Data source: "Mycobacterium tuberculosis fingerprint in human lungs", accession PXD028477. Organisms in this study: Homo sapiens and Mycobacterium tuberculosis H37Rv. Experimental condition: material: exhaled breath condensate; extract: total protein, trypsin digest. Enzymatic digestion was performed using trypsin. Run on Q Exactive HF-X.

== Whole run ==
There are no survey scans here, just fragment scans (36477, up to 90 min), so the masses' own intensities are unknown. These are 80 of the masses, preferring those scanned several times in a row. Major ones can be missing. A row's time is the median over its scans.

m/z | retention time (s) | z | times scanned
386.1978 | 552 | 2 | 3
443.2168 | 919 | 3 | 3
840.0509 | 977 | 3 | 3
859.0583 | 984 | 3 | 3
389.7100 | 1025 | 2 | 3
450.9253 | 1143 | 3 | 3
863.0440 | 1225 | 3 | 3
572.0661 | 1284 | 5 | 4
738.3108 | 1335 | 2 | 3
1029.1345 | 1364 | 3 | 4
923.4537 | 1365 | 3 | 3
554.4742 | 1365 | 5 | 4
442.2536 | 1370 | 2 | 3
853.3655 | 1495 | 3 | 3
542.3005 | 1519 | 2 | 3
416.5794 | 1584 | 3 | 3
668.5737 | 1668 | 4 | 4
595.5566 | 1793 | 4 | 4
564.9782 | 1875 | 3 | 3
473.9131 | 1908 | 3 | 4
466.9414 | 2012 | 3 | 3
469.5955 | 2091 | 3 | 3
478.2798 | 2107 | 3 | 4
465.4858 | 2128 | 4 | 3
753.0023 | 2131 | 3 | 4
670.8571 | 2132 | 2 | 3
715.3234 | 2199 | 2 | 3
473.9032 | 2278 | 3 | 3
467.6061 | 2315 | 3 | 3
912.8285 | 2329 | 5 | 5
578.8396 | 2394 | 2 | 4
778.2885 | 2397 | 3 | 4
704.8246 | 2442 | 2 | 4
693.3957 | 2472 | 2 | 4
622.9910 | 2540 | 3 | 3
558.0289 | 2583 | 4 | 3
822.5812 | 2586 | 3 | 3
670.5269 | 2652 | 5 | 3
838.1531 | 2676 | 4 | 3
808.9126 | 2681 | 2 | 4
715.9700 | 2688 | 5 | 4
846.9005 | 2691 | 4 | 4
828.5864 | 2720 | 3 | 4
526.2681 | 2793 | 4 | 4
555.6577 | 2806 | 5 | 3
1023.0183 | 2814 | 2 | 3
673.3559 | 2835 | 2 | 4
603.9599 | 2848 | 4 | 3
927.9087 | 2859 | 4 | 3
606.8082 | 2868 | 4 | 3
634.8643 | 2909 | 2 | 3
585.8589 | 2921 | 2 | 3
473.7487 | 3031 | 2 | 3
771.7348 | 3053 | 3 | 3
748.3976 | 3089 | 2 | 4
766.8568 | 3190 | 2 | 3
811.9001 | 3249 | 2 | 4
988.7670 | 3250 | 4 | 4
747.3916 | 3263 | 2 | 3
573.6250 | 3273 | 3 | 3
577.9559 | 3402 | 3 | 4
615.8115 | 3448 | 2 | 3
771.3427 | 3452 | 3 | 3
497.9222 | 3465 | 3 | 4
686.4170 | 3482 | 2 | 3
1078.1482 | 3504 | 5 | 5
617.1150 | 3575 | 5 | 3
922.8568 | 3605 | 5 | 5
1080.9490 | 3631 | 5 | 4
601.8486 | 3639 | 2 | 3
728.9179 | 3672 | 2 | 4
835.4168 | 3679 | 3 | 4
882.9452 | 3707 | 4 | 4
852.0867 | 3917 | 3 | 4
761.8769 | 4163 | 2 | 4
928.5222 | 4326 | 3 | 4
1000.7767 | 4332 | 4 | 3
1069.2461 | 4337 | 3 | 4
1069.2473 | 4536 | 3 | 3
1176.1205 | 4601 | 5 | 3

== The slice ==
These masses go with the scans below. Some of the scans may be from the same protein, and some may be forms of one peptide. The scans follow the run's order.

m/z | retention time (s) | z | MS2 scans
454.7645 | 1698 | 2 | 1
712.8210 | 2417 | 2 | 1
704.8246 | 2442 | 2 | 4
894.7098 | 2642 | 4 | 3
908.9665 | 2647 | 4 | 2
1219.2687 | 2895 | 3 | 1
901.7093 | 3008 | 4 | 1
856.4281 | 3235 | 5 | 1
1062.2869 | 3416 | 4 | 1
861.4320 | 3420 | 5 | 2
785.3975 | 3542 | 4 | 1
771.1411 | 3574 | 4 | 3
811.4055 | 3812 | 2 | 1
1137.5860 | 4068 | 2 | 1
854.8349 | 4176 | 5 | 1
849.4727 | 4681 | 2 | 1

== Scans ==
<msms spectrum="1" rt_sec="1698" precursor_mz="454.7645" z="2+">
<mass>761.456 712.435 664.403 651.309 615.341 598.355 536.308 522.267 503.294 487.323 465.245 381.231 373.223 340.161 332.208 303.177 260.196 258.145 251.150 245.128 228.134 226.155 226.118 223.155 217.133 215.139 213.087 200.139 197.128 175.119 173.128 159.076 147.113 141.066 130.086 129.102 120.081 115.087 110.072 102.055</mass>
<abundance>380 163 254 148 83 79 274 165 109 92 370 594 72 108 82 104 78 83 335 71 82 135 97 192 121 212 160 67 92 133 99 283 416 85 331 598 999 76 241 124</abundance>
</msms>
Top hit: FPKIEFK
How sure: 0.80
Next best: FPKFLEK, probability 0.05
The evidence is split between these peptides.
Peak labels, assuming the first:
102.055  imm. E
120.081  imm. F
129.102  y1-H2O
130.086  y1-NH3
147.113  y1
217.133  a2
226.155  int(PK)
245.128  b2
373.223  b3
381.231  y6^2
536.308  y4
664.403  y5
761.456  y6

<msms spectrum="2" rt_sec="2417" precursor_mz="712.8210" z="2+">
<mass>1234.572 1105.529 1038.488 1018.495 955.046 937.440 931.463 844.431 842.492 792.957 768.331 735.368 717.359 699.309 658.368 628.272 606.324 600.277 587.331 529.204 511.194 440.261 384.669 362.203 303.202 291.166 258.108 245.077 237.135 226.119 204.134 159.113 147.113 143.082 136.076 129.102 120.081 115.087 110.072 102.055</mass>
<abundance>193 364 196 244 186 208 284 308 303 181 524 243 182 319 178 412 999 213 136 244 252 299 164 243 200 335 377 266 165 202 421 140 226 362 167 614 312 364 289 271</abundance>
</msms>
Top hit: AADETW(+15.99)EPFASGK
How sure: 0.90
Peak labels:
102.055  imm. E
115.087  a2
120.081  imm. F
129.102  y1-H2O
143.082  b2
147.113  y1
204.134  y2
258.108  b3
291.166  y3
362.203  y4
606.324  y6
717.359  y7-H2O
735.368  y7
937.440  y8
1038.488  y9

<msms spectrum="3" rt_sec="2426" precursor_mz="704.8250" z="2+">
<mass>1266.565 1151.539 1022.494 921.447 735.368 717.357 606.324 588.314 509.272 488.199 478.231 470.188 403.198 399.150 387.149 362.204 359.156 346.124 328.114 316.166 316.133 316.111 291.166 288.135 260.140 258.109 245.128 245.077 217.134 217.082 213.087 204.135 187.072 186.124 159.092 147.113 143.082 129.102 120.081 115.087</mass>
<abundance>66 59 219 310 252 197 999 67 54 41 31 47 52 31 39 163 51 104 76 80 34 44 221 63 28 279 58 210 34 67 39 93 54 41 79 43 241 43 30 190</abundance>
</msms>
Against scan 2, this peptide measures about 15.99 Da lighter. Shared peaks include that scan's b2, b3, y1, y2, y3, y4, y6 and y7. Shifted by that mass: that scan's y8 to 921.447, y9 to 1022.494.
Top hit: AADETWEPFASGK
How sure: 0.99
Peak labels:
115.087  a2
120.081  imm. F
129.102  y1-H2O
143.082  b2
147.113  y1
159.092  imm. W
186.124  y2-H2O
187.072  int(AD)
204.135  y2
217.082  int(DE-CO)
217.134  int(PF-CO)
245.077  int(DE)
245.128  int(PF)
258.109  b3
260.140  int(TW-CO)
288.135  int(TW)
291.166  y3
316.166  int(PFA)
328.114  int(DET-H2O)
346.124  int(DET)
359.156  a4
362.204  y4
387.149  b4
403.198  int(PFAS)
470.188  b5-H2O
488.199  b5
509.272  y5
588.314  y6-H2O
606.324  y6
717.357  y7-H2O
735.368  y7
921.447  y8
1022.494  y9
1151.539  y10
1266.565  y11

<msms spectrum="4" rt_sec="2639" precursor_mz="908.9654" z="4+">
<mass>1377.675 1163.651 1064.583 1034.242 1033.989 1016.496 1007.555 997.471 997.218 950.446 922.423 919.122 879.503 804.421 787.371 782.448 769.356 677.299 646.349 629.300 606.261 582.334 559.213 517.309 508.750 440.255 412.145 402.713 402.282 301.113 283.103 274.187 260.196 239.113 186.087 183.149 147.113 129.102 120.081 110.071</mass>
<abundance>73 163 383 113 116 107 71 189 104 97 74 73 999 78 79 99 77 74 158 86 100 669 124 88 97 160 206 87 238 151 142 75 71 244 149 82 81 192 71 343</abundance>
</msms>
Top hit: HTFSGVASVESSSGEAFHVGK(+57.02)TPIVGQPSIPGGPVR
How sure: 0.15
Next best: HTFSGVASVESSSGEAFH(+57.02)VGKTPIVGQPSIPGGPVR, probability 0.15
The site of the modification is ambiguous.
Peak labels, assuming the first:
110.071  imm. H
120.081  imm. F
186.087  int(GQ)
239.113  b2
274.187  y2
440.255  y9^2
582.334  y6
629.300  b6
769.356  b8-H2O
782.448  y8
787.371  b8
879.503  y9
997.471  b10-H2O
1007.555  y10
1064.583  y11
1163.651  y12
1377.675  b27^2

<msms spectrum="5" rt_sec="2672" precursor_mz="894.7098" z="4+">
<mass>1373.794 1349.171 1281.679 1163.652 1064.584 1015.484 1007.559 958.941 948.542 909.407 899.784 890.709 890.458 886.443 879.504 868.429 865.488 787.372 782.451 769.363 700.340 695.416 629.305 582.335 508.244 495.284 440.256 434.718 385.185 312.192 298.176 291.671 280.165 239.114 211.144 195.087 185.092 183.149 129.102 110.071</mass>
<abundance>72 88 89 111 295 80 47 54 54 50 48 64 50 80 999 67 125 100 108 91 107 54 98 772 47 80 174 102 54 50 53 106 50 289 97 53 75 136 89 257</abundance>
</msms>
Top hit: HTFSGVASVESSSGEAFHVGKTPIVGQPSIPGGPVR
How sure: 0.90
Peak labels:
110.071  imm. H
183.149  int(PI-CO)
185.092  int(PS)
211.144  int(PI)
239.114  b2
280.165  int(PSI-H2O)
291.671  y6^2
298.176  int(PSI)
312.192  int(TPI)
385.185  b8-H2O^2
434.718  b9-H2O^2
440.256  y9^2
495.284  y10-H2O^2
508.244  b10^2
582.335  y6
629.305  b6
695.416  y7
700.340  b7
769.363  b8-H2O
782.451  y8
787.372  b8
868.429  b9-H2O
879.504  y9
886.443  b9
890.458  p-NH3^4
890.709  p-NH3^4+i
899.784  b27^3
909.407  b18^2
948.542  y19^2
958.941  b19^2
1007.559  y10
1015.484  b10
1064.584  y11
1163.652  y12
1349.171  b27^2
1373.794  y14

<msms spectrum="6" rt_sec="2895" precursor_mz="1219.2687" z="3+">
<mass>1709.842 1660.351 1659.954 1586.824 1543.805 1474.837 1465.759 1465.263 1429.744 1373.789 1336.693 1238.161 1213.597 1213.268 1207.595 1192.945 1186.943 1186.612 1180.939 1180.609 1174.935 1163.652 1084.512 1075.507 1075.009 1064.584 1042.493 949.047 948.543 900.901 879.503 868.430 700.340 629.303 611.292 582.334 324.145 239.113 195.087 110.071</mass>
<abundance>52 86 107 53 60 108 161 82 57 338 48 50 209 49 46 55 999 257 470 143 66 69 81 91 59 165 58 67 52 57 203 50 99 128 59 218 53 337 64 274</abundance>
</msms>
Top hit: HTFSGVASVES(+79.97)SSGEAFHVGKTPIVGQPSIPGGPVR
How sure: 0.40
Next best: HTFSGVASVESSS(+79.97)GEAFHVGKTPIVGQPSIPGGPVR, probability 0.20; HTFSGVASVESS(+79.97)SGEAFHVGKTPIVGQPSIPGGPVR, probability 0.20; HTFSGVAS(+79.97)VESSSGEAFHVGKTPIVGQPSIPGGPVR, probability 0.10
The site of the modification is ambiguous.
Peak labels, assuming the first:
110.071  imm. H
239.113  b2
582.334  y6
611.292  b6-H2O
629.303  b6
700.340  b7
868.430  b9-H2O
879.503  y9
948.543  y19^2
949.047  y19^2+i
1042.493  b21-H3PO4^2
1064.584  y11
1084.512  b11-H3PO4
1163.652  y12
1186.612  p-H3PO4^3
1186.943  p-H3PO4^3+i
1213.268  p-H2O^3
1213.597  p-NH3^3
1336.693  y27-H3PO4^2
1373.789  y14
1429.744  y29-H3PO4^2
1465.263  y30-H3PO4^2
1465.759  y30-H3PO4^2+i
1474.837  y15
1586.824  y33-H3PO4^2
1659.954  y17
1660.351  y34-H3PO4^2

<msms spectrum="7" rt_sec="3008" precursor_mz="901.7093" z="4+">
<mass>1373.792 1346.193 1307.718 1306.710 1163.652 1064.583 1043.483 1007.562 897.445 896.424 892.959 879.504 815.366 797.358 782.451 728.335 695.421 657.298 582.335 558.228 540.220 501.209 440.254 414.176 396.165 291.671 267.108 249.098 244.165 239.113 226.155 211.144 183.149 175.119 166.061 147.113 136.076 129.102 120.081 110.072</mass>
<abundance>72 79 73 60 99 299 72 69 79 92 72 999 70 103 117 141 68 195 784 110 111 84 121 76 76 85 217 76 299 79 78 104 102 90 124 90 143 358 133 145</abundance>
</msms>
Compared with scan 5, this peptide measures about 28.00 Da heavier. The peaks in common include that scan's y7, y8, y9, y9^2, y10, y11, y12 and y14. Moved by the same mass: scan 5's b2 to 267.108, b6 to 657.298, b7 to 728.335, b8 to 815.366, b10 to 1043.483.
Top hit: (+27.99)-HTFSGVASVESSSGEAFHVGKTPIVGQPSIPGGPVR
How sure: 0.90
Peak labels:
110.072  imm. H
120.081  imm. F
166.061  b1
175.119  y1
183.149  int(PI-CO)
211.144  int(PI)
239.113  a2
249.098  b2-H2O
267.108  b2
291.671  y6^2
396.165  b3-H2O
414.176  b3
440.254  y9^2
501.209  b4
540.220  b5-H2O
558.228  b5
582.335  y6
657.298  b6
695.421  y7
728.335  b7
782.451  y8
797.358  b8-H2O
815.366  b8
879.504  y9
896.424  b9-H2O
897.445  p-NH3^4
1007.562  y10
1043.483  b10
1064.583  y11
1163.652  y12
1373.792  y14

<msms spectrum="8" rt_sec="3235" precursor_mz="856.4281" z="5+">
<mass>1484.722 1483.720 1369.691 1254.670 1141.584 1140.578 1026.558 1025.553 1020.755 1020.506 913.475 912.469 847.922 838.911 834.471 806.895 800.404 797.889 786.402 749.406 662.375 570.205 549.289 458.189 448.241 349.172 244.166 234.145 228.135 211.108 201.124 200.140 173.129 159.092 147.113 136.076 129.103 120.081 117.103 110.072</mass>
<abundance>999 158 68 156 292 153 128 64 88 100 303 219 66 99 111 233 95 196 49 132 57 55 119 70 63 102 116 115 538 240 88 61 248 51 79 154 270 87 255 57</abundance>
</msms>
Top hit: TVGGKEDVIW(+31.99)ELLNHAQEHFGKDKPDNFQLFQSPHGK
How sure: 0.30
Peak labels:
110.072  imm. H
120.081  imm. F
129.103  y1-H2O
147.113  y1
159.092  imm. W
173.129  a2
201.124  b2
448.241  y8-H2O^2
786.402  b8
800.404  y7

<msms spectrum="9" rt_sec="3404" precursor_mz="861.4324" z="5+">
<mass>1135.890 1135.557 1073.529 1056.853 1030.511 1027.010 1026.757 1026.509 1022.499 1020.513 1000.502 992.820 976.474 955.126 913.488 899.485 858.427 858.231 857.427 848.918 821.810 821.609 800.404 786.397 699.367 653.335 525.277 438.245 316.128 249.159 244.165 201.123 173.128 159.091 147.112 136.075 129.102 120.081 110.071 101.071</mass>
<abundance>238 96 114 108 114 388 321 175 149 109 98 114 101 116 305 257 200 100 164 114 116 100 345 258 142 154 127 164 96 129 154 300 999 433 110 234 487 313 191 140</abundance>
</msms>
Top hit: TVGGKEDVIWELLNHAQEHFGKDK(+57.02)PDNFQLFQSPHGK
How sure: 0.15
Next best: TVGGKEDVIWELLNHAQEHFGK(+57.02)DKPDNFQLFQSPHGK, probability 0.15
The site of the modification is ambiguous.
Peak labels, assuming the first:
101.071  imm. Q
110.071  imm. H
120.081  imm. F
129.102  y1-H2O
147.112  y1
159.091  imm. W
173.128  a2
201.123  b2
316.128  int(WE)
438.245  y4
525.277  y5
653.335  y6
786.397  b8
800.404  y7
899.485  b9
913.488  y8
955.126  y24^3
992.820  y25^3
1000.502  y17^2
1030.511  y26^3
1073.529  y27^3
1135.557  y28^3
1135.890  y28^3+i

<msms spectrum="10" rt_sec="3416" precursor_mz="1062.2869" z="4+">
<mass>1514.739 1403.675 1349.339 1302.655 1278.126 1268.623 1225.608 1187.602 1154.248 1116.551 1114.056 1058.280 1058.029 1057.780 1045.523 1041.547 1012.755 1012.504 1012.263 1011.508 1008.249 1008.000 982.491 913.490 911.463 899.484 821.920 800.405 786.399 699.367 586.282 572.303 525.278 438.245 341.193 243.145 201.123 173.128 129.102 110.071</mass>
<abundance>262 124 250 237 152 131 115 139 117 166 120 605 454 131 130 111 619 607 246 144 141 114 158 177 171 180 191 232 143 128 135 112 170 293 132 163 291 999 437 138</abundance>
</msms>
Top hit: TVGGKEDVIWELLNHAQEHFGKDKPDNFQLFQSPHGK
How sure: 0.99
Peak labels:
110.071  imm. H
129.102  y1-H2O
173.128  a2
201.123  b2
243.145  int(GGK)
341.193  y3
438.245  y4
525.278  y5
572.303  b6
786.399  b8
800.405  y7
821.920  y14^2
899.484  b9
911.463  b24^3
913.490  y8
1011.508  y26^3
1041.547  y9
1045.523  y18^2
1057.780  p-H2O^4
1058.029  p-NH3^4
1058.280  p-NH3^4+i
1114.056  y19^2
1116.551  y28^3
1154.248  y29^3
1225.608  y31^3
1268.623  y32^3
1278.126  y22^2
1302.655  y11
1349.339  y35^3
1403.675  y24^2
1514.739  y13

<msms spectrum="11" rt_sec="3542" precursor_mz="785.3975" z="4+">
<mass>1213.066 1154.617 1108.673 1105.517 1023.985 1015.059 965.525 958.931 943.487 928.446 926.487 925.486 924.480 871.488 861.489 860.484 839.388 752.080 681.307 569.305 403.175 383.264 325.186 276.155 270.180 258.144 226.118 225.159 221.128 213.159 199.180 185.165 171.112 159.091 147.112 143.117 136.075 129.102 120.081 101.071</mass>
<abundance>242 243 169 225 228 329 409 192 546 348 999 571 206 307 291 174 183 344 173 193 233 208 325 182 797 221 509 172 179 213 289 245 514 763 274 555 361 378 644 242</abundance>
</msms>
Top hit: FSWIEVTFENPQVQIHASPEH(+57.02)VVMTR
How sure: 0.15
Next best: FSWIEVTFENPQVQIH(+57.02)ASPEHVVMTR, probability 0.15
The site of the modification is ambiguous.
Peak labels, assuming the first:
101.071  imm. Q
120.081  imm. F
159.091  imm. W
403.175  b3-H2O
943.487  y16^2

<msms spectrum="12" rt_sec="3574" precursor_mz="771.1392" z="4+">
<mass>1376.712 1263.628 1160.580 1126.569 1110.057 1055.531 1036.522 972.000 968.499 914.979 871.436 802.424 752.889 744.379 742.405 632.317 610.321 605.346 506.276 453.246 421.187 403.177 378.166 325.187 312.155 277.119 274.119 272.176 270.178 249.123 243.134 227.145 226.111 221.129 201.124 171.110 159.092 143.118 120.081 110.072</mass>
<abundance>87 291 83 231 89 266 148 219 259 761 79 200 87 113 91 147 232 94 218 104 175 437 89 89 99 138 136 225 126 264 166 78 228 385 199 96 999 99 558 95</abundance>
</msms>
Top hit: FSWIEVTFENPQVQIHASPEHVVMTR
How sure: 0.99
Peak labels:
110.072  imm. H
120.081  imm. F
159.092  imm. W
201.124  int(VT)
221.129  int(TF-CO)
243.134  int(IE)
249.123  int(TF)
274.119  int(SW)
277.119  int(FE)
325.187  int(PQV)
378.166  int(TFE)
403.177  b3-H2O
421.187  b3
453.246  int(PQVQ)
506.276  y4
605.346  y5
610.321  y16^3
632.317  y11^2
742.405  y6
744.379  b6-H2O
752.889  y13^2
802.424  y14^2
914.979  y16^2
968.499  y8
972.000  y17^2
1036.522  y18^2
1055.531  y9
1110.057  y19^2
1126.569  y10
1160.580  y20^2
1263.628  y11
1376.712  y12

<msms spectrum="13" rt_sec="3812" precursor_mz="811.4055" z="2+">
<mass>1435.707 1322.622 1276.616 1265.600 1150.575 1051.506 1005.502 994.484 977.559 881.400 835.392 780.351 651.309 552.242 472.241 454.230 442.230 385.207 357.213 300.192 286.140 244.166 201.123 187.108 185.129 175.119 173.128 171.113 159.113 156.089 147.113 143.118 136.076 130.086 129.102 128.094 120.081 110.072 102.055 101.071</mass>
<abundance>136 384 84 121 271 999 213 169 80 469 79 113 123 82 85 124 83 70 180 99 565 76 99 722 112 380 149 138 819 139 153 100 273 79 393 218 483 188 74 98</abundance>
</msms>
Top hit: SVLGDVGITEVFS(+27.99)DR
How sure: 0.85
Peak labels:
102.055  imm. E
120.081  imm. F
143.118  int(LG-CO)
159.113  a2
171.113  int(LG)
175.119  y1
187.108  b2
286.140  int(LGD)
300.192  b3
357.213  b4
385.207  int(VLGD)
454.230  b5-H2O
472.241  b5
552.242  y4
651.309  y5
780.351  y6
881.400  y7
994.484  y8
1051.506  y9
1150.575  y10
1265.600  y11
1322.622  y12
1435.707  y13

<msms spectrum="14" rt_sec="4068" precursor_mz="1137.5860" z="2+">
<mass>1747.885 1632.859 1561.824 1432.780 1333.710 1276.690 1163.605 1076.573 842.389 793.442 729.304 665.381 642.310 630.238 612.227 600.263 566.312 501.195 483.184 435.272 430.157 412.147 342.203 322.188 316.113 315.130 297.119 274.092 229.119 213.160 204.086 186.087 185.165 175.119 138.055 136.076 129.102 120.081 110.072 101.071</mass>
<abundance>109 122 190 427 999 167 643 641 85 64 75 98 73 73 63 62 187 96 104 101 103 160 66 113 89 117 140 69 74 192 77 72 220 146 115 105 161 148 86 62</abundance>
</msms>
Top hit: IVEGQDAEVGLSPWQVMLFR
How sure: 0.99
Peak labels:
101.071  imm. Q
120.081  imm. F
175.119  y1
185.165  a2
186.087  int(GQ)
213.160  b2
229.119  int(VE)
297.119  int(EGQ-H2O)
315.130  int(EGQ)
316.113  int(DAE)
322.188  y2
342.203  b3
430.157  int(EGQD)
435.272  y3
566.312  y4
642.310  b6
665.381  y5
793.442  y6
842.389  b8
1076.573  y8
1163.605  y9
1276.690  y10
1333.710  y11
1432.780  y12
1561.824  y13
1632.859  y14
1747.885  y15

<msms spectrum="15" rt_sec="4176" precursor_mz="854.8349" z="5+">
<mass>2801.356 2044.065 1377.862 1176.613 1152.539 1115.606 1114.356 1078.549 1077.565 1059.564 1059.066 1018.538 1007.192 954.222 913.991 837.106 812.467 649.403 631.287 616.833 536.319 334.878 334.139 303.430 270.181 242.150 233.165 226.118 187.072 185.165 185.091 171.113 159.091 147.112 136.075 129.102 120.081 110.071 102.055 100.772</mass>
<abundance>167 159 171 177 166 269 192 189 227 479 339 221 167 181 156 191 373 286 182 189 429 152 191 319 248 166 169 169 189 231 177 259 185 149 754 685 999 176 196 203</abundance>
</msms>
Top hit: no peptide assigned

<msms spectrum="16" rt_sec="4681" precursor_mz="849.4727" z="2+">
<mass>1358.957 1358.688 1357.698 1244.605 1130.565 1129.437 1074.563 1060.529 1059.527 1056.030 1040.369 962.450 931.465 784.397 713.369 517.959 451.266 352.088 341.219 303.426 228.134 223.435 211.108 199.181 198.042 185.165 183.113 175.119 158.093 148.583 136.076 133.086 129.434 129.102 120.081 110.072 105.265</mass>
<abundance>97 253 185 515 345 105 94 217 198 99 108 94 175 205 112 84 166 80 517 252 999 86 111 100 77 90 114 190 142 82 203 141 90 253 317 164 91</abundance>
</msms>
Top hit: LNILNAKFAFN(+0.98)LYR
How sure: 0.98
Peak labels:
120.081  imm. F
136.076  imm. Y
158.093  y1-NH3
175.119  y1
211.108  b2-NH3
228.134  b2
341.219  b3
451.266  y3
713.369  y5
784.397  y6
931.465  y7

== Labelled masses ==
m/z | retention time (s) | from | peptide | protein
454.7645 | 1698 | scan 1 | FPKIEFK (uncertain) | -
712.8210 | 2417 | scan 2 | AADETW(+15.99)EPFASGK | -
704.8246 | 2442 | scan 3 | AADETWEPFASGK | -
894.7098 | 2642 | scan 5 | HTFSGVASVESSSGEAFHVGKTPIVGQPSIPGGPVR | -
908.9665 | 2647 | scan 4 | HTFSGVASVESSSGEAFHVGK(+57.02)TPIVGQPSIPGGPVR (only a guess) | -
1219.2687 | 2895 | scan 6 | HTFSGVASVES(+79.97)SSGEAFHVGKTPIVGQPSIPGGPVR (site uncertain) | -
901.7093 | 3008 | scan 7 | (+27.99)-HTFSGVASVESSSGEAFHVGKTPIVGQPSIPGGPVR | -
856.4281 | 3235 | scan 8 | TVGGKEDVIW(+31.99)ELLNHAQEHFGKDKPDNFQLFQSPHGK (only a guess) | -
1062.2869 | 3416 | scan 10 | TVGGKEDVIWELLNHAQEHFGKDKPDNFQLFQSPHGK | -
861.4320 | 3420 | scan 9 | TVGGKEDVIWELLNHAQEHFGKDK(+57.02)PDNFQLFQSPHGK (only a guess) | -
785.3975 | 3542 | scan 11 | FSWIEVTFENPQVQIHASPEH(+57.02)VVMTR (only a guess) | -
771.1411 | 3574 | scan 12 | FSWIEVTFENPQVQIHASPEHVVMTR | -
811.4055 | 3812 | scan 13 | SVLGDVGITEVFS(+27.99)DR | -
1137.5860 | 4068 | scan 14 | IVEGQDAEVGLSPWQVMLFR | -
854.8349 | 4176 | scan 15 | unknown | -
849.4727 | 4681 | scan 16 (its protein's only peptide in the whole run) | LNILNAKFAFN(+0.98)LYR | SERPIND1 (rests on one peptide)